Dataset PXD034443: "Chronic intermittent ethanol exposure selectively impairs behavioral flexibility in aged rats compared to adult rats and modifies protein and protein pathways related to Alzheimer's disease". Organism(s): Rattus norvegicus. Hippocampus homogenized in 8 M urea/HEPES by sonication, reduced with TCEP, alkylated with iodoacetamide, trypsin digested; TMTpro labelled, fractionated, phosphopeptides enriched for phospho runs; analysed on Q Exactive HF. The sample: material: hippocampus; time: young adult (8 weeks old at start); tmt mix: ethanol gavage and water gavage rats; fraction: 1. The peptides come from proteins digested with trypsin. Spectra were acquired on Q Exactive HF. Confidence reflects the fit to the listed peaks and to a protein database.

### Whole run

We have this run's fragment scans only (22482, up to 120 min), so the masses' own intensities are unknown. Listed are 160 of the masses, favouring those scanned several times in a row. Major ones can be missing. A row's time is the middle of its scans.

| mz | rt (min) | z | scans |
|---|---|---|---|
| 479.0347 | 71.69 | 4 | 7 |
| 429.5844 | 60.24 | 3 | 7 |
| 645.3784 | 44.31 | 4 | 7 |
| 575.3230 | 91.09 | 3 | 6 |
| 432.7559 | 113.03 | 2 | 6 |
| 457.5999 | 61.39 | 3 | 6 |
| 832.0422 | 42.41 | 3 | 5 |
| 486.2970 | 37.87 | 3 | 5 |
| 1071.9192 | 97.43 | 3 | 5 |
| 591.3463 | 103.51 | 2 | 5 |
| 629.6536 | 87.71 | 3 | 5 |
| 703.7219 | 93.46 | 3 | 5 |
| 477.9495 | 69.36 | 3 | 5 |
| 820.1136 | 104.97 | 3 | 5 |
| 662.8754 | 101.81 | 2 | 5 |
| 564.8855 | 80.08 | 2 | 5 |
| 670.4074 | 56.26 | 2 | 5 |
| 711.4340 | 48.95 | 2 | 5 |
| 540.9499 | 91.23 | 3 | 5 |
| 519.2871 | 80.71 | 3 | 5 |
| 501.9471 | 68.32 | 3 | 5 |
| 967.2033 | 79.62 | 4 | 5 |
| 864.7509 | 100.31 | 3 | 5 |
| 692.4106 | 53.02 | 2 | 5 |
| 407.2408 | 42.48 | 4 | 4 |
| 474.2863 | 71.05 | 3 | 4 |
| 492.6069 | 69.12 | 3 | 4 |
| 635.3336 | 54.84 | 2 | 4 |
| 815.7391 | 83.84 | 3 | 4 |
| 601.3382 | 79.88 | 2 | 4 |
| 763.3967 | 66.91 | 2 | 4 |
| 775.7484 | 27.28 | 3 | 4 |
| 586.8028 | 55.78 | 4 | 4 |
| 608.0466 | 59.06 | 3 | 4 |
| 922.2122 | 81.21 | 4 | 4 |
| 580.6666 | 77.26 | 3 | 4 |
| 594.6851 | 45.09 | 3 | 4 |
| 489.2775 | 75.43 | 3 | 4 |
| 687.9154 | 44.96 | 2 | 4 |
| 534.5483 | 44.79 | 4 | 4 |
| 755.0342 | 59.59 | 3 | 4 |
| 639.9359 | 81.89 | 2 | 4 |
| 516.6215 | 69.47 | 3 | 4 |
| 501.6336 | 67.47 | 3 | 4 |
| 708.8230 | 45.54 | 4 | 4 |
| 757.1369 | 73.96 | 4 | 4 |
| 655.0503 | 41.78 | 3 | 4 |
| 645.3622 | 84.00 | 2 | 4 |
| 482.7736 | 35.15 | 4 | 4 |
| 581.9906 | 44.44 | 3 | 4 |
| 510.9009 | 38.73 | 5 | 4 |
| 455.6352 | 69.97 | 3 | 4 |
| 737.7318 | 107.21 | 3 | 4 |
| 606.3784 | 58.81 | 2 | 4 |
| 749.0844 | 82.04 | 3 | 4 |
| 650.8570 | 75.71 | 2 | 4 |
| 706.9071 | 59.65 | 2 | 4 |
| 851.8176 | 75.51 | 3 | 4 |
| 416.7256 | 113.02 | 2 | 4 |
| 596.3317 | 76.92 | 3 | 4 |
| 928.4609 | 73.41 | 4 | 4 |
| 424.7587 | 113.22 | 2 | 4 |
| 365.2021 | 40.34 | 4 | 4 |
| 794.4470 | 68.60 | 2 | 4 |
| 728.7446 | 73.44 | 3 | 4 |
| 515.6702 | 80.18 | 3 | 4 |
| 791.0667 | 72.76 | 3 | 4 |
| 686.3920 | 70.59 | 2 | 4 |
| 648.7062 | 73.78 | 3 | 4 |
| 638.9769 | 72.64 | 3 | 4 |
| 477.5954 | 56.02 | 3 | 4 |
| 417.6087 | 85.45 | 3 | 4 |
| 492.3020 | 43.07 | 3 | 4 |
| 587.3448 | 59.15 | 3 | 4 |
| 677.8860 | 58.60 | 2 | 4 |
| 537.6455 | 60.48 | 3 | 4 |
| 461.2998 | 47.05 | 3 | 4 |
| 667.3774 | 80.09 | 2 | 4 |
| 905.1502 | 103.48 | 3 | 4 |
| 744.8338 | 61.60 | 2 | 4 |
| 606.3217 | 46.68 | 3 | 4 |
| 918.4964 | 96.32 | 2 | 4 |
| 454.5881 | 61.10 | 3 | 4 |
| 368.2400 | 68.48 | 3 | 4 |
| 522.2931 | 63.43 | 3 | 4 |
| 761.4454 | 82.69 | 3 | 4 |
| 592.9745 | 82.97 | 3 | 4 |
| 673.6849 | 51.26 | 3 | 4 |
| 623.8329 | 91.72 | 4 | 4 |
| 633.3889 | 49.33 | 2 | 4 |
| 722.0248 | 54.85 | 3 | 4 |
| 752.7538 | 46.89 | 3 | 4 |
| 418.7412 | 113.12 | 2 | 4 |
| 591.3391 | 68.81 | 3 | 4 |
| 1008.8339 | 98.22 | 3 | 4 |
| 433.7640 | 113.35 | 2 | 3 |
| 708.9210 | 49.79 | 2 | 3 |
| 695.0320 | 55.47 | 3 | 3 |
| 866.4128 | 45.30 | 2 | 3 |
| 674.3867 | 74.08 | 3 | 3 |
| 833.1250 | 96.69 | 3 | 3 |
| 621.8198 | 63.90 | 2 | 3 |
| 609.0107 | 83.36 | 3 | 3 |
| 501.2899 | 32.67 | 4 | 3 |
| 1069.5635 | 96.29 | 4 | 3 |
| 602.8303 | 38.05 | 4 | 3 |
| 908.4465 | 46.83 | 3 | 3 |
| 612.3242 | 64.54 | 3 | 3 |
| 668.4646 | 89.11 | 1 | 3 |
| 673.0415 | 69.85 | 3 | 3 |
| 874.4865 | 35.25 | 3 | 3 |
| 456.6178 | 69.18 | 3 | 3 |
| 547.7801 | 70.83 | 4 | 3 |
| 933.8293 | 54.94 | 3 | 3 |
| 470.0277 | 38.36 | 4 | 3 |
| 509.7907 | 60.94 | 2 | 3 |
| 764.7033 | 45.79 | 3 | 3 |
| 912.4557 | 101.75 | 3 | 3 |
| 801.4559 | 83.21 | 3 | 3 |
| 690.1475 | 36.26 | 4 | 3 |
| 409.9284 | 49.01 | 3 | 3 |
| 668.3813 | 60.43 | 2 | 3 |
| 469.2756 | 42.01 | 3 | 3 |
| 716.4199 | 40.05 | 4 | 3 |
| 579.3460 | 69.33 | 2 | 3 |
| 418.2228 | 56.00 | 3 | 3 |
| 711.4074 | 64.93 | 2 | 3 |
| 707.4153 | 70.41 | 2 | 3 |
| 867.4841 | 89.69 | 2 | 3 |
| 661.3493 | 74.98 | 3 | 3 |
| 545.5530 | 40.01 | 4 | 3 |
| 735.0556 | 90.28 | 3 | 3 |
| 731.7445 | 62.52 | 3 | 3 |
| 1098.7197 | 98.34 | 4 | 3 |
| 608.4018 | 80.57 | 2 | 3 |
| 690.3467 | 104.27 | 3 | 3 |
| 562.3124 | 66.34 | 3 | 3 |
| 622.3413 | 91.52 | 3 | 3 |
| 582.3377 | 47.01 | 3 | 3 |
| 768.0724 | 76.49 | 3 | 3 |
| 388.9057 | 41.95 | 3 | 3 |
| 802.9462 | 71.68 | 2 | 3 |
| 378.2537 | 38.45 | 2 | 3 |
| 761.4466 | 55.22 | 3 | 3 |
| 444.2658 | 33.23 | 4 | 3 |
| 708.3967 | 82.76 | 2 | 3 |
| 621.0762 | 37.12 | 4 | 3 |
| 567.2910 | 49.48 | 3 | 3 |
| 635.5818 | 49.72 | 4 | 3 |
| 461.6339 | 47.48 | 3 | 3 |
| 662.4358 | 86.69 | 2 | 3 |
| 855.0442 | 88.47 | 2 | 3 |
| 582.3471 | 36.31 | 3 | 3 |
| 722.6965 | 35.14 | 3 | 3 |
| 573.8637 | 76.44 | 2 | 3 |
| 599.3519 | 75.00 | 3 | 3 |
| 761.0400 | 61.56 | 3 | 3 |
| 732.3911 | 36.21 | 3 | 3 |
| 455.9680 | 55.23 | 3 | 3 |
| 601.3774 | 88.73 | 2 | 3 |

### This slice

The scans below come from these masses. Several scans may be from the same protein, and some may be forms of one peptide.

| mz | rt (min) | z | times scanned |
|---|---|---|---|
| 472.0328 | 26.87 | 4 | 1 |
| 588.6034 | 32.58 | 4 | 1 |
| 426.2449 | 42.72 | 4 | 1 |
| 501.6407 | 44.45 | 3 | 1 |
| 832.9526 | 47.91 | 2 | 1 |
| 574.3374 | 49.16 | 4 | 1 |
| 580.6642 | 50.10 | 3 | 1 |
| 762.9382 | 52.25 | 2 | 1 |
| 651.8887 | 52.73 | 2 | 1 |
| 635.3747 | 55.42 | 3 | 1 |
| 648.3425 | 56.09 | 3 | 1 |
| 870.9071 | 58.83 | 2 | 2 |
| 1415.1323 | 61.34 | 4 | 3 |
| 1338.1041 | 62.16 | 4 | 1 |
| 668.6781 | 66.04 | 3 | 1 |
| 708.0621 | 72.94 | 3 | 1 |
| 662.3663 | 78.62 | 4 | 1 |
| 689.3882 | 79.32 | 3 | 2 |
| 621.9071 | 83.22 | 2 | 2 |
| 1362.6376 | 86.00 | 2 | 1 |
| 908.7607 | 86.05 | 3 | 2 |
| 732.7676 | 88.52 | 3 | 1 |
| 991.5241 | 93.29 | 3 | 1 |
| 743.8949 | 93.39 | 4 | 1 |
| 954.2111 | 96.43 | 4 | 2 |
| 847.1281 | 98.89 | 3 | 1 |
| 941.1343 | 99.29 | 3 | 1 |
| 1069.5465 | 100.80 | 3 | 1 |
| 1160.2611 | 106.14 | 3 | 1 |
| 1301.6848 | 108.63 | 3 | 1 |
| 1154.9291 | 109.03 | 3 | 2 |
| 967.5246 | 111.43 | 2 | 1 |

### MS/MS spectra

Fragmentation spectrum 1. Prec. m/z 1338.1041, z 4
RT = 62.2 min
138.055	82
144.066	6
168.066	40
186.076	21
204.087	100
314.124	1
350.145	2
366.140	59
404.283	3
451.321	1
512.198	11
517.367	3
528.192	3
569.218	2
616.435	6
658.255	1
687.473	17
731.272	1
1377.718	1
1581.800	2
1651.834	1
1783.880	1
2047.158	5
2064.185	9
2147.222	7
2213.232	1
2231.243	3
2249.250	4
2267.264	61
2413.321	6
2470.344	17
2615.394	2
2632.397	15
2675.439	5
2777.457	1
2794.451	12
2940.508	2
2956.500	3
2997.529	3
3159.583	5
Fragment matches:
  451.321 y1
  1377.718 y10
  404.283 b1
  517.367 b2
  616.435 b3
  687.473 b4
  138.055 oxonium HexNAc fragment
  144.066 oxonium HexNAc fragment
  168.066 oxonium HexNAc-2H2O
  186.076 oxonium HexNAc-H2O
  204.087 oxonium HexNAc
  366.140 oxonium HexHexNAc
  512.198 oxonium HexHexNAcFuc
  528.192 oxonium Hex2HexNAc
  2064.185 Y0
  2267.264 Y1
  2413.321 Y1+Fuc
  2470.344 Y2
  2632.397 Y3
  2794.451 Y4
  2956.500 Y5
Best match: (+304.21)-VLVAPPSEEANTTK(+304.21) plus an N-glycan near 3285 Da; its composition is open 90%
Source protein: Excitatory amino acid transporter 2 (Slc1a2, P31596)

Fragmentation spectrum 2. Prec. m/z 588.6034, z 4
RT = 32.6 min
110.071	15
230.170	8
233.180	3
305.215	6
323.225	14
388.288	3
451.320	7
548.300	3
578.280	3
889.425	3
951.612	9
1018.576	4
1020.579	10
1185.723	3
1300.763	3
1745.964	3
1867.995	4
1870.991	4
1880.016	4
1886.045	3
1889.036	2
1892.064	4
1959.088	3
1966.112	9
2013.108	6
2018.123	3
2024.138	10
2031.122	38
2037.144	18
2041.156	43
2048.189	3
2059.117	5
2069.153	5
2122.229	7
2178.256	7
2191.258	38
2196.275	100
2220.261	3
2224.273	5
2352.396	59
Fragment matches:
  451.320 y1
  305.215 intact tag
Best match: (+304.21)-EK(+304.21)EEESQK(+304.21)K(+304.21) 60%
Source protein: Uveal autoantigen with coiled-coil domains and ankyrin repeats (Uaca, A6J551), if the peptide is right

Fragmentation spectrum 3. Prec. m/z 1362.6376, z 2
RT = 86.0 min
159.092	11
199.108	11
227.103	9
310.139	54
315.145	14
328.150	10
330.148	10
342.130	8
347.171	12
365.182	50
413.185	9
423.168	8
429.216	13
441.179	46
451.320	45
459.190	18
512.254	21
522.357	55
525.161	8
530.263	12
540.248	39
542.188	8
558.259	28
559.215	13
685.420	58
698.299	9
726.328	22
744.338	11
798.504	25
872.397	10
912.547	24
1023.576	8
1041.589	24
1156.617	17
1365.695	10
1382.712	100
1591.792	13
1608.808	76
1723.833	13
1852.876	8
Fragment matches:
  451.320 y1
  522.357 y2
  685.420 y3
  798.504 y4
  912.547 y5
  1041.589 y6
  1156.617 y7
  1382.712 y9
  1608.808 y11
  1723.833 y12
  1852.876 y13
  227.103 b2
  328.150 b3
  459.190 b4
  558.259 b5
  744.338 b6
  872.397 b7
  1023.576 y6-H2O
  1365.695 y9-NH3
  1591.792 y11-NH3
  310.139 b3-H2O
  441.179 b4-H2O
  540.248 b5-H2O
  726.328 b6-H2O
  199.108 a2
  530.263 a5
  315.145 internal WQ
  330.148 internal PTM
  342.130 internal EDP
  429.216 internal PTMV
  559.215 internal WQED
  698.299 internal PEDENL
  159.092 imm(W)
Best match: EPTMVWQEDPEPEDENLYAK(+304.21) 99%
Source protein: NADH dehydrogenase [ubiquinone] 1 beta subcomplex subunit 11, mitochondrial (Ndufb11, A6JZT7)

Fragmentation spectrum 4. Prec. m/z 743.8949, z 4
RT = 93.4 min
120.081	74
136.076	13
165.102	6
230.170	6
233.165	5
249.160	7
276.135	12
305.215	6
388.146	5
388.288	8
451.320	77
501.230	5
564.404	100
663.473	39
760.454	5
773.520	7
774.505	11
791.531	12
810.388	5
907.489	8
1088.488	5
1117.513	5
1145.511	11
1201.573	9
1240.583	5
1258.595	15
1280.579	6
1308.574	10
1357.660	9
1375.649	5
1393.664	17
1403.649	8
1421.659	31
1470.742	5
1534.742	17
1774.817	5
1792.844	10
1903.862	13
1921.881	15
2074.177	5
Fragment matches:
  451.320 y1
  564.404 y2
  663.473 y3
  791.531 y4
  1201.573 b7
  1258.595 b8
  1421.659 b9
  1534.742 b10
  1792.844 b13
  1921.881 b14
  773.520 y4-H2O
  774.505 y4-NH3
  1240.583 b8-H2O
  1357.660 b9-CH4SO
  1403.649 b9-H2O
  1470.742 b10-CH4SO
  1774.817 b13-H2O
  1903.862 b14-H2O
  249.160 a2
  1393.664 a9
  276.135 internal FQ
  388.146 internal SNGE
  120.081 imm(F)
  136.076 imm(Y)
  305.215 intact tag
Best match: IYDM(+15.99)DK(+304.21)DGYISNGELFQVLK(+304.21) 99%
Source protein: Calcineurin subunit B type 1 (Ppp3r1, P63100)

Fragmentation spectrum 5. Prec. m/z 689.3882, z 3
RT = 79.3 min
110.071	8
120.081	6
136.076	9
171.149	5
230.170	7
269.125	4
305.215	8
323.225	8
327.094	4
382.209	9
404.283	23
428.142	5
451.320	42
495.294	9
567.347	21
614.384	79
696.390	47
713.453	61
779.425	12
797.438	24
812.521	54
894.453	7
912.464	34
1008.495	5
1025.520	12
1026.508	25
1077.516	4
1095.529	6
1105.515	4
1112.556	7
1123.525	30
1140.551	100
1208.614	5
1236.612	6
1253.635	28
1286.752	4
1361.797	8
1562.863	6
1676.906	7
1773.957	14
Fragment matches:
  451.320 y1
  614.384 y2
  713.453 y3
  812.521 y4
  404.283 b1
  567.347 b2
  696.390 b3
  797.438 b4
  912.464 b5
  1026.508 b6
  1140.551 b7
  1253.635 b8
  779.425 b4-H2O
  894.453 b5-H2O
  1008.495 b6-H2O
  1123.525 b7-NH3
  1236.612 b8-NH3
  1112.556 a7
  136.076 imm(Y)
  305.215 intact tag
Best match: (+304.21)-VYETDNNIVVYK(+304.21) via the M+1 peak 99%
Source protein: 6-pyruvoyl tetrahydrobiopterin synthase (Pts, P27213)

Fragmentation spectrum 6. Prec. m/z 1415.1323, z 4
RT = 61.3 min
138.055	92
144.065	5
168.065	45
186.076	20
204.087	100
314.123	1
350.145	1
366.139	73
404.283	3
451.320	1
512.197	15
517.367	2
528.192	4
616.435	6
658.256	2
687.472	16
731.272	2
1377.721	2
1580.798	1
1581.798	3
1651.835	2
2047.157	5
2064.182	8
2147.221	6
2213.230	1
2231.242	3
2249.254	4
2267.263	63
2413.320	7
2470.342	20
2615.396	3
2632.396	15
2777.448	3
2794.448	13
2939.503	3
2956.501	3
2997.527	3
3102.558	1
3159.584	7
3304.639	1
Fragment matches:
  451.320 y1
  1377.721 y10
  404.283 b1
  517.367 b2
  616.435 b3
  687.472 b4
  138.055 oxonium HexNAc fragment
  144.065 oxonium HexNAc fragment
  168.065 oxonium HexNAc-2H2O
  186.076 oxonium HexNAc-H2O
  204.087 oxonium HexNAc
  366.139 oxonium HexHexNAc
  512.197 oxonium HexHexNAcFuc
  528.192 oxonium Hex2HexNAc
  2064.182 Y0
  2267.263 Y1
  2413.320 Y1+Fuc
  2470.342 Y2
  2632.396 Y3
  2794.448 Y4
  2956.501 Y5
Best match: (+304.21)-VLVAPPSEEANTTK(+304.21) with an N-glycan of about 3592 Da, composition not settled, taking the precursor as the M+1 isotope peak 90%
Source protein: Excitatory amino acid transporter 2 (Slc1a2, P31596)

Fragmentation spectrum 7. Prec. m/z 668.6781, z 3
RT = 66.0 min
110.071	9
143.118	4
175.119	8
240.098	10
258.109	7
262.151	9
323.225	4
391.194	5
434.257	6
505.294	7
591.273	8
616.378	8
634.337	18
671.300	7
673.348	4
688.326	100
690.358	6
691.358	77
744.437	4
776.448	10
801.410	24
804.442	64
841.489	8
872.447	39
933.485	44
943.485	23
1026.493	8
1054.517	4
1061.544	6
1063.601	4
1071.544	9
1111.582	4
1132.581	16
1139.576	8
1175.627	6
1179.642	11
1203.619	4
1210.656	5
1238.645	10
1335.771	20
Fragment matches:
  175.119 y1
  262.151 y2
  391.194 y3
  591.273 y5
  688.326 y6
  801.410 y7
  872.447 y8
  943.485 y9
  1071.544 y10
  434.257 b1
  505.294 b2
  634.337 b3
  691.358 b4
  804.442 b5
  933.485 b6
  1061.544 b7
  1132.581 b8
  1203.619 b9
  671.300 y6-NH3
  1054.517 y10-NH3
  673.348 b4-H2O
  776.448 a5
  1175.627 a9
  240.098 internal EQ-H2O
  258.109 internal EQ
Best match: (+304.21)-EAEGLEQAALPAEESR 99%
Source protein: Thioredoxin-related transmembrane protein 4 (Tmx4, G3V912)

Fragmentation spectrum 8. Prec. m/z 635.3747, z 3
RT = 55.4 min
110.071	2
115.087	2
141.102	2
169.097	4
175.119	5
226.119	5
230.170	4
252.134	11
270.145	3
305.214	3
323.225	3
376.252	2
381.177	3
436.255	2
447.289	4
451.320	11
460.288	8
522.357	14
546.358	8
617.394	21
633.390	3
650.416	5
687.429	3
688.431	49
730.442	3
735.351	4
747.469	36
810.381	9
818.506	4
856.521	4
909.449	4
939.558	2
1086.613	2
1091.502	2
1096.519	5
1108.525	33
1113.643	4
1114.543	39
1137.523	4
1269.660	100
Fragment matches:
  451.320 y1
  522.357 y2
  650.416 y3
  747.469 y4
  818.506 y5
  376.252 b1
  447.289 b2
  546.358 b3
  617.394 b4
  688.431 b5
  856.521 b7
  1086.613 b9
  633.390 y3-NH3
  730.442 y4-NH3
  939.558 b8-H2O
  252.134 internal PAT-H2O
  270.145 internal PAT
  305.214 intact tag
Best match: (+304.21)-AAVAAPATEAPQAK(+304.21) 99%
Source protein: Neural cell adhesion molecule 1 (Ncam1, A0A8I6ACD2)

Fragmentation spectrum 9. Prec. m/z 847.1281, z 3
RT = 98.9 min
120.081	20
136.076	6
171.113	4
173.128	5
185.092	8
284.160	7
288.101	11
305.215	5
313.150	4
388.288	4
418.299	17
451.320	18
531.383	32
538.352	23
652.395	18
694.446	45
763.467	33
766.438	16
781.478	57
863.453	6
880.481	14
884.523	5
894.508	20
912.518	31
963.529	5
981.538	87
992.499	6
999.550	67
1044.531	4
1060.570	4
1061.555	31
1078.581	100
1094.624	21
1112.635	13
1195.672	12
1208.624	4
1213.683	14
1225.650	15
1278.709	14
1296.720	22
Fragment matches:
  451.320 y1
  538.352 y2
  652.395 y3
  766.438 y4
  880.481 y5
  1078.581 y7
  1225.650 y8
  418.299 b1
  531.383 b2
  694.446 b3
  781.478 b4
  912.518 b5
  999.550 b6
  1112.635 b7
  1213.683 b8
  863.453 y5-NH3
  1060.570 y7-H2O
  1208.624 y8-NH3
  763.467 b4-H2O
  894.508 b5-H2O
  1094.624 b7-H2O
  1195.672 b8-H2O
  1296.720 b9-H2O
  884.523 a5
  313.150 internal PTN
  120.081 imm(F)
  136.076 imm(Y)
  305.215 intact tag
Best match: (+304.21)-LIYSMSLTTFPTNNNSK(+304.21) 99%
Source protein: NADH-ubiquinone oxidoreductase chain 2 (ND2, Q5UAJ8)

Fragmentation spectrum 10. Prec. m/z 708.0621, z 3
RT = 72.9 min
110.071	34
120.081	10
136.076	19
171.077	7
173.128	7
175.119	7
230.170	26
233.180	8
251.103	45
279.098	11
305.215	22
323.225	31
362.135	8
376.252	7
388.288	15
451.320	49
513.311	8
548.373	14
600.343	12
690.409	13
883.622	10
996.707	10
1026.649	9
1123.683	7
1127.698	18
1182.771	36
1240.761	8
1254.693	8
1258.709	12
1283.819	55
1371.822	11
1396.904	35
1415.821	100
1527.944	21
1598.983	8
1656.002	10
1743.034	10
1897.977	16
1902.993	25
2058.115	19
Fragment matches:
  451.320 y1
  883.622 y2
  996.707 y3
  1182.771 y5
  1283.819 y6
  1396.904 y7
  1527.944 y8
  1598.983 y9
  1656.002 y10
  1743.034 y11
  279.098 b2
  362.135 b3-H2O
  251.103 a2
  136.076 imm(Y)
  305.215 intact tag
Best match: DYTSGAMLTGELK(+304.21)K(+304.21) 99%
Source protein: Tryptophan--tRNA ligase, cytoplasmic (Wars1, Q6P7B0)

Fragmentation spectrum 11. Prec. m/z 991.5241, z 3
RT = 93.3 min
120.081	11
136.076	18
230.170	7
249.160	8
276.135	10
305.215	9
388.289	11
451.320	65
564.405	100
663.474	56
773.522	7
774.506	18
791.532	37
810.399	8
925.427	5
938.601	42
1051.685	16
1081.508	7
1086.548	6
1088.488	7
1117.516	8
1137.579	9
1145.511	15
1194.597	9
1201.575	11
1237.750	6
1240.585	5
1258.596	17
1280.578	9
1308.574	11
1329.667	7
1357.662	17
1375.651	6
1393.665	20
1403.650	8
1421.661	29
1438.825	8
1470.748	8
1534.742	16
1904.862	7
Same neutral mass as scan 4, in a different charge state and at about the same time. The peaks in common include scan 4's b7, b8, b9, b10, y1, y2, y3 and y4.
Fragment matches:
  451.320 y1
  564.405 y2
  663.474 y3
  791.532 y4
  938.601 y5
  1051.685 y6
  1237.750 y8
  1438.825 y10
  1086.548 b6
  1201.575 b7
  1258.596 b8
  1421.661 b9
  1534.742 b10
  773.522 y4-H2O
  774.506 y4-NH3
  1137.579 b7-CH4SO
  1194.597 b8-CH4SO
  1240.585 b8-H2O
  1357.662 b9-CH4SO
  1403.650 b9-H2O
  1470.748 b10-CH4SO
  1904.862 b14-NH3
  249.160 a2
  1393.665 a9
  276.135 internal FQ
  810.399 internal DM(+15.99)DK(+304.21)
  120.081 imm(F)
  136.076 imm(Y)
  305.215 intact tag
Best match: IYDM(+15.99)DK(+304.21)DGYISNGELFQVLK(+304.21) 99%
Source protein: Calcineurin subunit B type 1 (Ppp3r1, P63100)

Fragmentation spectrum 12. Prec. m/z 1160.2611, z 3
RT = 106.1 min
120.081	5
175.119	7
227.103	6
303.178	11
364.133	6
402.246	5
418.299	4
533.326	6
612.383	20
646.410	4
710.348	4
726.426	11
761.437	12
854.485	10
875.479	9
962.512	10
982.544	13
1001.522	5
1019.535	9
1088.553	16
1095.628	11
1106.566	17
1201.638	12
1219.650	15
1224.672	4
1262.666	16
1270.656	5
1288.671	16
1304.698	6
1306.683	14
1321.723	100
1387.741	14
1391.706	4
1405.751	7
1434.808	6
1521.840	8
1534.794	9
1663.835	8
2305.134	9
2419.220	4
Fragment matches:
  175.119 y1
  303.178 y2
  402.246 y3
  612.383 y5
  726.426 y6
  854.485 y7
  982.544 y8
  1095.628 y9
  1224.672 y10
  1321.723 y11
  1434.808 y12
  1521.840 y13
  418.299 b1
  533.326 b2
  646.410 b3
  761.437 b4
  875.479 b5
  962.512 b6
  1019.535 b7
  1106.566 b8
  1219.650 b9
  1306.683 b10
  1405.751 b11
  1534.794 b12
  1663.835 b13
  1304.698 y11-NH3
  1001.522 b7-H2O
  1088.553 b8-H2O
  1201.638 b9-H2O
  1288.671 b10-H2O
  1387.741 b11-H2O
  227.103 internal PE
  710.348 internal PELQQN
  120.081 imm(F)
Best match: (+304.21)-LDLDNSGSLSVEEFM(+15.99)SLPELQQNPLVQR 99%
Source protein: Calcineurin subunit B type 1 (Ppp3r1, P63100)

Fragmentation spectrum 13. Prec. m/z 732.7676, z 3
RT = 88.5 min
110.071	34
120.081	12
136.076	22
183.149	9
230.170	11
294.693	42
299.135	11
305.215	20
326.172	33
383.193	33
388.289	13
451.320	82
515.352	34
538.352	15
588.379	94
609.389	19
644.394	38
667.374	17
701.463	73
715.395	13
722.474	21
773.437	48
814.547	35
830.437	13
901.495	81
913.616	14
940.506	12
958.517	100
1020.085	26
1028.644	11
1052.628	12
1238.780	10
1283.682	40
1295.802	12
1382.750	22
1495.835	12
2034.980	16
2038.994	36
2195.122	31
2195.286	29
Fragment matches:
  451.320 y1
  588.379 y2
  294.693 y2++
  701.463 y3
  814.547 y4
  913.616 y5
  1028.644 y6
  1238.780 y8
  1295.802 y9
  515.352 b2
  644.394 b3
  773.437 b4
  901.495 b5
  958.517 b6
  1283.682 b9
  1382.750 b10
  1495.835 b11
  940.506 b6-H2O
  326.172 internal PLD
  383.193 internal GPLD
  110.071 imm(H)
  305.215 intact tag
Best match: (+304.21)-PIEEQGPLDVIIHK(+304.21) 99%
Source protein: Inositol-tetrakisphosphate 1-kinase (Itpk1, A0A0G2K7L4)

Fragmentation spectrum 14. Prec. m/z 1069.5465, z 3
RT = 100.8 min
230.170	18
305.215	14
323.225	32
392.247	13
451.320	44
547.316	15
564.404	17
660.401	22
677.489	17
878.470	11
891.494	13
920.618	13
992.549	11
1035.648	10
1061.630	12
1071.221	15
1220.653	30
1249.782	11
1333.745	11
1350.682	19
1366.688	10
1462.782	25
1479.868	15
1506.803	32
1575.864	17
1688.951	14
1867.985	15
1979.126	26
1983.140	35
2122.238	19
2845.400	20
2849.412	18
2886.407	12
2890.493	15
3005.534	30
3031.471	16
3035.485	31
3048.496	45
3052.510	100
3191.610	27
Fragment matches: no ion series assigned
Best match: unknown

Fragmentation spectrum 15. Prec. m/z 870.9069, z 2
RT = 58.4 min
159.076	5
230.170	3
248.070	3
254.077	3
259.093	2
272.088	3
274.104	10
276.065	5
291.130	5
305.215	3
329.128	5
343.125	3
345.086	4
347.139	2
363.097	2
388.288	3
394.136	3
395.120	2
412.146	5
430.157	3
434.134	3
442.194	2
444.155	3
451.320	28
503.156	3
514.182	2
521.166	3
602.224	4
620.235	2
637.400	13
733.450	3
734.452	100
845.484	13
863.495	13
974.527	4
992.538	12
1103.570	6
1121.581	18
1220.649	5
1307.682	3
Fragment matches:
  451.320 y1
  637.400 y2
  734.452 y3
  863.495 y4
  992.538 y5
  1121.581 y6
  1220.649 y7
  1307.682 y8
  159.076 b2
  274.104 b3
  434.134 b4
  521.166 b5
  620.235 b6
  845.484 y4-H2O
  974.527 y5-H2O
  1103.570 y6-H2O
  503.156 b5-H2O
  602.224 b6-H2O
  248.070 internal C(+57.02)S
  259.093 internal EE
  276.065 internal DC(+57.02)
  329.128 internal C(+57.02)SV-H2O
  345.086 internal DC(+57.02)S-H2O
  347.139 internal C(+57.02)SV
  363.097 internal DC(+57.02)S
  305.215 intact tag
Best match: SADC(+57.02)SVEEEPWK(+304.21) 99%
Source protein: Excitatory amino acid transporter 2 (Slc1a2, P31596)

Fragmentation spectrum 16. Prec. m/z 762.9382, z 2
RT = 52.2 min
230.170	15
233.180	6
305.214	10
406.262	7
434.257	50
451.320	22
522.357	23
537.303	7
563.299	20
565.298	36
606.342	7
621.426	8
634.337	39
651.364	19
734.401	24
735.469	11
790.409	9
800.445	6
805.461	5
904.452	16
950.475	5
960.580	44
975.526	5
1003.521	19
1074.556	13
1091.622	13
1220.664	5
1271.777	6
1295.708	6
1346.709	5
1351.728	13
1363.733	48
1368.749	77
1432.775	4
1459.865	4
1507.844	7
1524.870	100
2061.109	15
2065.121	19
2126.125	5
Fragment matches:
  451.320 y1
  522.357 y2
  621.426 y3
  735.469 y4
  960.580 y6
  1091.622 y7
  434.257 b1
  565.298 b2
  790.409 b4
  904.452 b5
  1003.521 b6
  1074.556 b7
  406.262 a1
  537.303 a2
  975.526 a6
  1524.870 parent
  305.214 intact tag
Best match: (+304.21)-EMPQNVAK(+304.21) 99%
Source protein: RNA-binding protein Nova-1 (Nova1, Q80WA4)

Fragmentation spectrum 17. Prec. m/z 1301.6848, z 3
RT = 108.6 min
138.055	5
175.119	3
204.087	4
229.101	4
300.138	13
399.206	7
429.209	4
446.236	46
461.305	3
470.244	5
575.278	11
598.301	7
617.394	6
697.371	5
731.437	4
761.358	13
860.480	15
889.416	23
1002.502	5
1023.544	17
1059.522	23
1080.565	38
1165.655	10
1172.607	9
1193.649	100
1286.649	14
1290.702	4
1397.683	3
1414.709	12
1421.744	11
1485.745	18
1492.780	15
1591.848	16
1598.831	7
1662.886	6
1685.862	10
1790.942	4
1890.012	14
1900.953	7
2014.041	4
Fragment matches:
  175.119 y1
  446.236 y4
  575.278 y5
  761.358 y6
  889.416 y7
  1002.502 y8
  1059.522 y9
  1172.607 y10
  1286.649 y11
  1414.709 y12
  1485.745 y13
  1598.831 y14
  1685.862 y15
  1900.953 y17
  2014.041 y18
  461.305 b2
  617.394 b4
  731.437 b5
  860.480 b6
  1023.544 b7
  1080.565 b8
  1193.649 b9
  1290.702 b10
  1421.744 b11
  1492.780 b12
  1591.848 b13
  1662.886 b14
  1790.942 b15
  1890.012 b16
  429.209 y4-NH3
  1397.683 y12-NH3
  1165.655 a9
  229.101 internal PM
  300.138 internal PMA
  399.206 internal GLPM
  470.244 internal PMAVA
  598.301 internal PMAVAQ
Best match: (+304.21)-GVGVNEYGLPMAVAQVLSQSLAQNLGIQWEPSSR 99%
Source protein: ADAM metallopeptidase domain 23 (Adam23, A0A8I6AMQ9)

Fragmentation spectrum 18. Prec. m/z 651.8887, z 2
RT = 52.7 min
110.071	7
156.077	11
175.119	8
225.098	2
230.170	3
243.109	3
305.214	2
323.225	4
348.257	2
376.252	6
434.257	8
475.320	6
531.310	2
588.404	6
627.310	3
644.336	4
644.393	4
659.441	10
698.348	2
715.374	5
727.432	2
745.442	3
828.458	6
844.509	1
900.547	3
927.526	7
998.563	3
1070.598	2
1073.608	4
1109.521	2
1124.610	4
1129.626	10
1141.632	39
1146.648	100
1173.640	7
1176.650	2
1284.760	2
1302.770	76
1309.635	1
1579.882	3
Fragment matches:
  175.119 y1
  644.336 y6
  715.374 y7
  828.458 y8
  927.526 y9
  376.252 b1
  475.320 b2
  588.404 b3
  659.441 b4
  900.547 b7
  627.310 y6-NH3
  698.348 y7-NH3
  348.257 a1
  1302.770 parent
  305.214 intact tag
Best match: (+304.21)-AVIAPSGVER 99%
Source protein: NADH dehydrogenase [ubiquinone] 1 beta subcomplex subunit 11, mitochondrial (Ndufb11, A6JZT7)

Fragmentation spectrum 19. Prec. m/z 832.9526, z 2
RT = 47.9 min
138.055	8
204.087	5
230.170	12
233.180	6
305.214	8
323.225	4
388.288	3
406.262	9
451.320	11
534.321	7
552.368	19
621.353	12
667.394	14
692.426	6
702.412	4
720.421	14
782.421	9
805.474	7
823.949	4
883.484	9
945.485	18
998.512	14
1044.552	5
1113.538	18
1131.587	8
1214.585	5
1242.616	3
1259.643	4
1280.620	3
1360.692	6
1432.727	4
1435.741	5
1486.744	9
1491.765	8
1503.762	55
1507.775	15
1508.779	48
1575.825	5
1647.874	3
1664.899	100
Fragment matches:
  451.320 y1
  552.368 y2
  667.394 y3
  782.421 y4
  945.485 y5
  1044.552 y6
  1131.587 y7
  1259.643 y8
  406.262 b1
  534.321 b2
  621.353 b3
  720.421 b4
  883.484 b5
  998.512 b6
  1113.538 b7
  1214.585 b8
  1242.616 y8-NH3
  702.412 b4-H2O
  692.426 a4
  823.949 parent-H2O++
  1664.899 parent
  305.214 intact tag
Best match: (+304.21)-TQSVYDDTK(+304.21) 99%
Source protein: Excitatory amino acid transporter 2 (Slc1a2, P31596)

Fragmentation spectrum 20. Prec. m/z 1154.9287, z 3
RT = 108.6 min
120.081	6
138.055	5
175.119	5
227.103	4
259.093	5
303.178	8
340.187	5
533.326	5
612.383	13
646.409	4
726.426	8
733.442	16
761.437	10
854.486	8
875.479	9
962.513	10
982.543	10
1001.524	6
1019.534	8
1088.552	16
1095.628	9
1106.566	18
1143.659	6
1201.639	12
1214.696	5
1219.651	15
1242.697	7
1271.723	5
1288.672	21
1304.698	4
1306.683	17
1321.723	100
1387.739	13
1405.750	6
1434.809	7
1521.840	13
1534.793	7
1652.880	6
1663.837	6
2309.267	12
Relative to scan 12, this peptide measures about 16.00 Da lighter. The peaks in common include that scan's y5, y6, y7, y8, y9, y11, y12 and y13.
Fragment matches:
  175.119 y1
  303.178 y2
  612.383 y5
  726.426 y6
  854.486 y7
  982.543 y8
  1095.628 y9
  1321.723 y11
  1434.809 y12
  1521.840 y13
  1652.880 y14
  533.326 b2
  646.409 b3
  761.437 b4
  875.479 b5
  962.513 b6
  1019.534 b7
  1106.566 b8
  1219.651 b9
  1306.683 b10
  1405.750 b11
  1534.793 b12
  1663.837 b13
  1304.698 y11-NH3
  1001.524 b7-H2O
  1088.552 b8-H2O
  1201.639 b9-H2O
  1288.672 b10-H2O
  1387.739 b11-H2O
  733.442 a4
  227.103 internal PE
  259.093 internal EE
  340.187 internal LPE
  120.081 imm(F)
Best match: (+304.21)-LDLDNSGSLSVEEFMSLPELQQNPLVQR 99%
Source protein: Calcineurin subunit B type 1 (Ppp3r1, P63100)

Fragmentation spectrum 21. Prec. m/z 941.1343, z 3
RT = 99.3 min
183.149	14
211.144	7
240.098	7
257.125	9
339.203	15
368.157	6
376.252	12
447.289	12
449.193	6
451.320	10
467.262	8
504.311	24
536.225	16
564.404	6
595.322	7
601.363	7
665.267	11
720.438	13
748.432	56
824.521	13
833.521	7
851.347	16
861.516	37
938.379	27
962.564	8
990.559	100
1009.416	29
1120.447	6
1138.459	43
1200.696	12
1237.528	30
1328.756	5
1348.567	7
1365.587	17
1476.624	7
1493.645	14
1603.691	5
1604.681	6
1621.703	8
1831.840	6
Fragment matches:
  449.193 y4
  536.225 y5
  665.267 y6
  851.347 y7
  938.379 y8
  1009.416 y9
  1138.459 y10
  1237.528 y11
  1365.587 y12
  1493.645 y13
  1621.703 y14
  1831.840 y16
  376.252 b1
  447.289 b2
  504.311 b3
  601.363 b4
  748.432 b5
  861.516 b6
  990.559 b7
  1200.696 b9
  1328.756 b10
  1120.447 y10-H2O
  1348.567 y12-NH3
  1476.624 y13-NH3
  1603.691 y14-H2O
  1604.681 y14-NH3
  720.438 a5
  833.521 a6
  962.564 a7
  183.149 internal PI-CO
  211.144 internal PI
  257.125 internal QQ
  339.203 internal PIQ
  467.262 internal PIQQ
  595.322 internal PIQQQ
Best match: (+304.21)-AAGPFLEPIQQQVEASWESGGC(+57.02)R 99%
Source protein: Protein phosphatase 1, regulatory subunit 3F (Ppp1r3f, A0A8I6AHW4)

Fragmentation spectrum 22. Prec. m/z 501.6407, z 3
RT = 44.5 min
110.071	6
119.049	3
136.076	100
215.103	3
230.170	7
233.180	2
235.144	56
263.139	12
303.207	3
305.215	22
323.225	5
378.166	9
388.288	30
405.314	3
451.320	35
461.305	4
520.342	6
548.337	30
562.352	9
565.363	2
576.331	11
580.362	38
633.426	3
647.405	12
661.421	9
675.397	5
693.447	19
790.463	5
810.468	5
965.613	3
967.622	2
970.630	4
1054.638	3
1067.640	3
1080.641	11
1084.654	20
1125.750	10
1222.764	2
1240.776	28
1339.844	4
Fragment matches:
  451.320 y1
  580.362 y2
  693.447 y3
  647.405 b3
  810.468 b4
  562.352 y2-H2O
  136.076 imm(Y)
  305.215 intact tag
Best match: (+304.21)-QLTYLEK(+304.21) 65%
Source protein: Protein tyrosine phosphatase type IVA 3 (Ptp4a3, A0A8I5Y855), if the peptide is right

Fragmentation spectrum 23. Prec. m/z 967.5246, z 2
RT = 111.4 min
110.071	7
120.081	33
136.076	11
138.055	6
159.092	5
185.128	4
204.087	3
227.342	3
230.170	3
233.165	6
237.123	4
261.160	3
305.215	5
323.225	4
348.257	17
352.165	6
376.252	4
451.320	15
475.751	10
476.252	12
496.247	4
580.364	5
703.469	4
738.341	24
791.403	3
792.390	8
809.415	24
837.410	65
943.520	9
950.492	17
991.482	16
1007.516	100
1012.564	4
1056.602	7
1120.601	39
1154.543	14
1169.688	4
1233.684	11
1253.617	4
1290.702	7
Fragment matches:
  237.123 y2
  738.341 b4
  837.410 b5
  950.492 b6
  1007.516 b7
  1120.601 b8
  1233.684 b9
  1290.702 b10
  943.520 b7-CH4SO
  1056.602 b8-CH4SO
  1169.688 b9-CH4SO
  809.415 a5
  185.128 internal IA
  233.165 internal FI-CO
  261.160 internal FI
  352.165 internal GFF
  120.081 imm(F)
  305.215 intact tag
Best match: (+304.21)-DGM(+15.99)NVLGLIGFFIAF 99%
Source protein: Excitatory amino acid transporter 2 (Slc1a2, P31596)

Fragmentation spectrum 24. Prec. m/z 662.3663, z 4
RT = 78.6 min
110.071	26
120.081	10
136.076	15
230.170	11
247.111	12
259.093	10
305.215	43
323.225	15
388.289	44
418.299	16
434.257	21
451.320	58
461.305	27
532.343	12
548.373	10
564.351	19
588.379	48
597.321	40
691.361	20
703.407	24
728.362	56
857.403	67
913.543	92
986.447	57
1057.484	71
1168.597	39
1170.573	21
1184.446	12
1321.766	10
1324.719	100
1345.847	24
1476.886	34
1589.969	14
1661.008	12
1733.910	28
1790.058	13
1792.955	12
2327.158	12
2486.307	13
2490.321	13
Fragment matches:
  451.320 y1
  588.379 y2
  703.407 y3
  913.543 y5
  1345.847 y6
  1476.886 y7
  1589.969 y8
  1661.008 y9
  1790.058 y10
  434.257 b1
  597.321 b2
  728.362 b3
  857.403 b4
  986.447 b5
  1057.484 b6
  1170.573 b7
  1733.910 b9
  259.093 internal EE
  564.351 internal MK(+304.21)
  110.071 imm(H)
  136.076 imm(Y)
  305.215 intact tag
Best match: (+304.21)-EYMEEAIMK(+304.21)PLDHK(+304.21) 99%
Source protein: 6-pyruvoyl tetrahydrobiopterin synthase (Pts, P27213)

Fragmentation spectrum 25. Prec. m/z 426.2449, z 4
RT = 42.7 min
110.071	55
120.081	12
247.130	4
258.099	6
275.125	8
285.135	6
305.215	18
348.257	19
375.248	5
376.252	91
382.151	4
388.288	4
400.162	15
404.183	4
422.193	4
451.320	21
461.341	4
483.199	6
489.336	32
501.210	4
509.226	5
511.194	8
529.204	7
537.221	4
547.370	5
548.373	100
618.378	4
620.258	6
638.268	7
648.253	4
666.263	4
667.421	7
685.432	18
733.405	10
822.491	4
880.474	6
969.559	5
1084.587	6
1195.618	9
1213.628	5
Fragment matches:
  451.320 y1
  548.373 y2
  685.432 y3
  822.491 y4
  969.559 y5
  1084.587 y6
  1213.628 y7
  376.252 b1
  489.336 b2
  618.378 b3
  733.405 b4
  880.474 b5
  667.421 y3-H2O
  1195.618 y7-H2O
  348.257 a1
  461.341 a2
  247.130 internal HH-CO
  275.125 internal HH
  285.135 internal FH
  400.162 internal DFH
  422.193 internal FHH
  529.204 internal EDFH
  537.221 internal DFHH
  110.071 imm(H)
  120.081 imm(F)
  305.215 intact tag
Best match: (+304.21)-ALEDFHHPK(+304.21) 99%
Source protein: Hydroxylysine kinase (Hykk, A6J4N2)

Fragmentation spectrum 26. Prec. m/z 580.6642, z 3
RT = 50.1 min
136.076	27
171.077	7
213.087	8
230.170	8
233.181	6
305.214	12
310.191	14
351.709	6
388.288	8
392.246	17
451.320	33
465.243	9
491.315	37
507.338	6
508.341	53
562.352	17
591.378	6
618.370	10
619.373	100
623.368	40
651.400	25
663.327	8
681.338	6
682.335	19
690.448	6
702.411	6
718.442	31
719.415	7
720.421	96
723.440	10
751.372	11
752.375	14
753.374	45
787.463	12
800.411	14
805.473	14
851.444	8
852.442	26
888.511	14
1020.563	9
Fragment matches:
  451.320 y1
  508.341 y2
  623.368 y3
  720.421 y4
  392.246 b1
  491.315 b2
  619.373 b3
  718.442 b4
  805.473 b5
  1020.563 b7
  702.411 y4-H2O
  351.709 y4-H2O++
  787.463 b5-H2O
  888.511 b6-H2O
  591.378 a3
  690.448 a4
  213.087 internal PD
  305.214 intact tag
Best match: (+304.21)-SVQVSTNPDGK(+304.21) 99%
Source protein: Elongator complex protein 1 (Elp1, Q8VHU4)

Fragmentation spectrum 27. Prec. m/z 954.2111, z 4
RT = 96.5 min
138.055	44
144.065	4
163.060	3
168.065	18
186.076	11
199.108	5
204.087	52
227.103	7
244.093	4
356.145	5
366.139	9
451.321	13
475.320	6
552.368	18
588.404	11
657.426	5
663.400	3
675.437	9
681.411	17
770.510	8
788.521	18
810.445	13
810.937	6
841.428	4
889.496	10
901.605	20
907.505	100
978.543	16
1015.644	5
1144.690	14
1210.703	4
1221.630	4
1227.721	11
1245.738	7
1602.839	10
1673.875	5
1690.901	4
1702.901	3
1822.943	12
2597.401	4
Fragment matches: no ion series assigned
Best match: none found

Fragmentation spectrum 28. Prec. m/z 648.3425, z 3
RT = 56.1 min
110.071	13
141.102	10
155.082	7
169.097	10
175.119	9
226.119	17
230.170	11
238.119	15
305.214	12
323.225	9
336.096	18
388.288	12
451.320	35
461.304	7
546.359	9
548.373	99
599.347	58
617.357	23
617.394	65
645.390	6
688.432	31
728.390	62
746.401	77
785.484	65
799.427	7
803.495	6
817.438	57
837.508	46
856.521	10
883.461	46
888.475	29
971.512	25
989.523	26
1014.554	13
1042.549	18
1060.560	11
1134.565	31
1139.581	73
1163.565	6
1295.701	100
Fragment matches:
  451.320 y1
  548.373 y2
  883.461 y5
  617.357 b3
  746.401 b4
  817.438 b5
  888.475 b6
  989.523 b7
  1060.560 b8
  617.394 y3-H3PO4
  688.432 y4-H3PO4
  785.484 y5-H3PO4
  856.521 y6-H3PO4
  599.347 b3-H2O
  728.390 b4-H2O
  799.427 b5-H2O
  971.512 b7-H2O
  1042.549 b8-H2O
  141.102 internal AP-CO
  169.097 internal AP
  336.096 internal PAS(+79.97)
  305.214 intact tag
Best match: (+304.21)-NPTEAATAPAS(+79.97)PK(+304.21) 99%
Source protein: Neural cell adhesion molecule 1 (Ncam1, A0A8I6ACD2)

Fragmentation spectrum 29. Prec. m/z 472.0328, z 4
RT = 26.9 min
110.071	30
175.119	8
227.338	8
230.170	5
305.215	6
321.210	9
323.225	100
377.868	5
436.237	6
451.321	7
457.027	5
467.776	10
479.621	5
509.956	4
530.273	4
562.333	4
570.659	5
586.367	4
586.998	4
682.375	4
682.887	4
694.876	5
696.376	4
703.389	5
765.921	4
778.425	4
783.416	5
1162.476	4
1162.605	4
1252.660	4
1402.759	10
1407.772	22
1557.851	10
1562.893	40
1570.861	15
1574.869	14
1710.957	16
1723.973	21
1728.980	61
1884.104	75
Fragment matches: no ion series assigned
Best match: unidentified

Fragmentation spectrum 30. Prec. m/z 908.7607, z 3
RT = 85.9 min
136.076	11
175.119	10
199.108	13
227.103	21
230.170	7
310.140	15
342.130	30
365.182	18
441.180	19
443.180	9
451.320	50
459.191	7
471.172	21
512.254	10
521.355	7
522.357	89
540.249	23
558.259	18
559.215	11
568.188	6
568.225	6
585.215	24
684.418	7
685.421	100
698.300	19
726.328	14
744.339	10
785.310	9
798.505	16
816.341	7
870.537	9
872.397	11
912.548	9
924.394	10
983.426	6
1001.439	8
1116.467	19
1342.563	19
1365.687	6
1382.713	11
Same neutral mass as scan 3, at another charge and at about the same time. Recurring here: that scan's b6, b7, y1, y2, y3, y4, y5 and y9.
Fragment matches:
  451.320 y1
  522.357 y2
  685.421 y3
  798.505 y4
  912.548 y5
  1382.713 y9
  227.103 b2
  459.191 b4
  558.259 b5
  744.339 b6
  872.397 b7
  1001.439 b8
  1116.467 b9
  1342.563 b11
  1365.687 y9-NH3
  310.140 b3-H2O
  441.180 b4-H2O
  540.249 b5-H2O
  726.328 b6-H2O
  983.426 b8-H2O
  199.108 a2
  342.130 internal EDP
  471.172 internal EDPE
  559.215 internal WQED
  568.225 internal PEPED
  585.215 internal PEDEN
  698.300 internal PEDENL
  136.076 imm(Y)
Best match: EPTMVWQEDPEPEDENLYAK(+304.21) 99%
Source protein: NADH dehydrogenase [ubiquinone] 1 beta subcomplex subunit 11, mitochondrial (Ndufb11, A6JZT7)

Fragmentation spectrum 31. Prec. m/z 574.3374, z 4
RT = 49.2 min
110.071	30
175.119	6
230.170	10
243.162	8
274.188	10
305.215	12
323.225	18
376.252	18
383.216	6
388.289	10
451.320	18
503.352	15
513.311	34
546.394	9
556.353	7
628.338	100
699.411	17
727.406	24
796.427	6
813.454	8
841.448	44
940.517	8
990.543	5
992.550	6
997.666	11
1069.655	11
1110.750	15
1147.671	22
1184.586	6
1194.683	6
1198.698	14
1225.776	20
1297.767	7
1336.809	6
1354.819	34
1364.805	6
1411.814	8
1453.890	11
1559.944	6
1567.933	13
Fragment matches:
  451.320 y1
  997.666 y3
  1110.750 y4
  1225.776 y5
  1354.819 y6
  1453.890 y7
  1567.933 y8
  376.252 b1
  513.311 b2
  628.338 b3
  727.406 b4
  841.448 b5
  940.517 b6
  1184.586 b8
  1336.809 y6-H2O
  699.411 a4
  813.454 a5
  1147.671 parent++
  110.071 imm(H)
  305.215 intact tag
Best match: (+304.21)-AHDVNVEDLNK(+304.21)K(+304.21) 99%
Source protein: Uveal autoantigen with coiled-coil domains and ankyrin repeats (Uaca, A6J551)

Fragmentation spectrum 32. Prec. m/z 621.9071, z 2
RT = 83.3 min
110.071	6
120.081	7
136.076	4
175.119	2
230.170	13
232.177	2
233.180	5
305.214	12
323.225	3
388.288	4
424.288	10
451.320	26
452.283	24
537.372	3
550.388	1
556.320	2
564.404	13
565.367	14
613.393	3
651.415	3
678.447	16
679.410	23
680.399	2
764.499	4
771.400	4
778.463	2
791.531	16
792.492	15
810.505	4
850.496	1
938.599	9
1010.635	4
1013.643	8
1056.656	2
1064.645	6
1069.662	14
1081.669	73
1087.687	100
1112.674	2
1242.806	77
Fragment matches: no ion series assigned
Best match: unidentified

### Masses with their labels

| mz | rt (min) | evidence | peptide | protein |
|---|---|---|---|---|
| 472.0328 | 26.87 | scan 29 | unassigned | - |
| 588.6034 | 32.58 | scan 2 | (+304.21)-EK(+304.21)EEESQK(+304.21)K(+304.21) (uncertain) | Uaca, if the peptide is right |
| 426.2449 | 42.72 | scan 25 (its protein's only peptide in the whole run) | (+304.21)-ALEDFHHPK(+304.21) | Hykk (rests on one peptide) |
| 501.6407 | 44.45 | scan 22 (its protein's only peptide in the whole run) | (+304.21)-QLTYLEK(+304.21) (uncertain) | Ptp4a3, if the peptide is right (rests on one peptide) |
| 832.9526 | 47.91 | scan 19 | (+304.21)-TQSVYDDTK(+304.21) | Slc1a2 |
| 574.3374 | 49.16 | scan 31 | (+304.21)-AHDVNVEDLNK(+304.21)K(+304.21) | Uaca |
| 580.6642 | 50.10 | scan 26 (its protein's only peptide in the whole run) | (+304.21)-SVQVSTNPDGK(+304.21) | Elp1 (rests on one peptide) |
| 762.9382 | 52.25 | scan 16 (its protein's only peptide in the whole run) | (+304.21)-EMPQNVAK(+304.21) | Nova1 (rests on one peptide) |
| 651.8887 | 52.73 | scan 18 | (+304.21)-AVIAPSGVER | Ndufb11 |
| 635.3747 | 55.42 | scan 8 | (+304.21)-AAVAAPATEAPQAK(+304.21) | Ncam1 |
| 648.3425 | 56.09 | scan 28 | (+304.21)-NPTEAATAPAS(+79.97)PK(+304.21) | Ncam1 |
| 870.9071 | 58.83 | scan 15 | SADC(+57.02)SVEEEPWK(+304.21) | Slc1a2 |
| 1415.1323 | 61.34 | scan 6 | (+304.21)-VLVAPPSEEANTTK(+304.21) carrying about 3592 Da of N-glycan of unsettled composition, taking the precursor as the M+1 isotope peak | Slc1a2 |
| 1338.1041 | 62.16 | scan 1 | (+304.21)-VLVAPPSEEANTTK(+304.21) plus an N-glycan near 3285 Da; its composition is open | Slc1a2 |
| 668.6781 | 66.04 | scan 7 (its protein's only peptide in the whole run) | (+304.21)-EAEGLEQAALPAEESR | Tmx4 (rests on one peptide) |
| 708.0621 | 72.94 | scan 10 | DYTSGAMLTGELK(+304.21)K(+304.21) | Wars1 |
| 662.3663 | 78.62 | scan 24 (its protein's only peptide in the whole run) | (+304.21)-EYMEEAIMK(+304.21)PLDHK(+304.21) | Pts (rests on one peptide) |
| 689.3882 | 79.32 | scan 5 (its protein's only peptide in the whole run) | (+304.21)-VYETDNNIVVYK(+304.21) via the M+1 peak | Pts (rests on one peptide) |
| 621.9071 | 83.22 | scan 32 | unassigned | - |
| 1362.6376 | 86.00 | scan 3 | EPTMVWQEDPEPEDENLYAK(+304.21) | Ndufb11 |
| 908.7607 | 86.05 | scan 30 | EPTMVWQEDPEPEDENLYAK(+304.21) | Ndufb11 |
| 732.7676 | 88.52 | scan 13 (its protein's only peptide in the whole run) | (+304.21)-PIEEQGPLDVIIHK(+304.21) | Itpk1 (rests on one peptide) |
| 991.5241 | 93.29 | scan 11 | IYDM(+15.99)DK(+304.21)DGYISNGELFQVLK(+304.21) | Ppp3r1 |
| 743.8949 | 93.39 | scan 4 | IYDM(+15.99)DK(+304.21)DGYISNGELFQVLK(+304.21) | Ppp3r1 |
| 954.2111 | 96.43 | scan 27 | unassigned | - |
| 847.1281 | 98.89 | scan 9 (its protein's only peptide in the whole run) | (+304.21)-LIYSMSLTTFPTNNNSK(+304.21) | ND2 (rests on one peptide) |
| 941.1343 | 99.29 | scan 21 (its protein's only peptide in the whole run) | (+304.21)-AAGPFLEPIQQQVEASWESGGC(+57.02)R | Ppp1r3f (rests on one peptide) |
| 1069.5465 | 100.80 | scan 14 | unassigned | - |
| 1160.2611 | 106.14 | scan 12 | (+304.21)-LDLDNSGSLSVEEFM(+15.99)SLPELQQNPLVQR | Ppp3r1 |
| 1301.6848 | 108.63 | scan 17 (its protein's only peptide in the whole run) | (+304.21)-GVGVNEYGLPMAVAQVLSQSLAQNLGIQWEPSSR | Adam23 (rests on one peptide) |
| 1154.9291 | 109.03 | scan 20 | (+304.21)-LDLDNSGSLSVEEFMSLPELQQNPLVQR | Ppp3r1 |
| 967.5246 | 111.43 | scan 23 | (+304.21)-DGM(+15.99)NVLGLIGFFIAF | Slc1a2 |

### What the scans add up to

- Scans 1, 6, 15, 19 and 23: 4 peptides of Excitatory amino acid transporter 2 (Slc1a2, P31596). These scans cover residues 195-208, 237-251, 518-526 and 559-570 of its 573 residues.
- Scans 3, 18 and 30: 2 peptides of NADH dehydrogenase [ubiquinone] 1 beta subcomplex subunit 11, mitochondrial (Ndufb11, A6JZT7). These scans cover residues 34-43 and 48-67 of its 151 residues.
- Scans 4, 11, 12 and 20: 2 peptides of Calcineurin subunit B type 1 (Ppp3r1, P63100). These scans cover residues 30-57 and 98-117 of its 170 residues.
- Scans 5 and 24: 2 peptides of 6-pyruvoyl tetrahydrobiopterin synthase (Pts, P27213). These scans cover residues 77-90 and 131-142 of its 144 residues.
- Scans 8 and 28: 2 peptides of Neural cell adhesion molecule 1 (Ncam1, A0A8I6ACD2). These scans cover residues 962-975 and 996-1008 of its 1119 residues.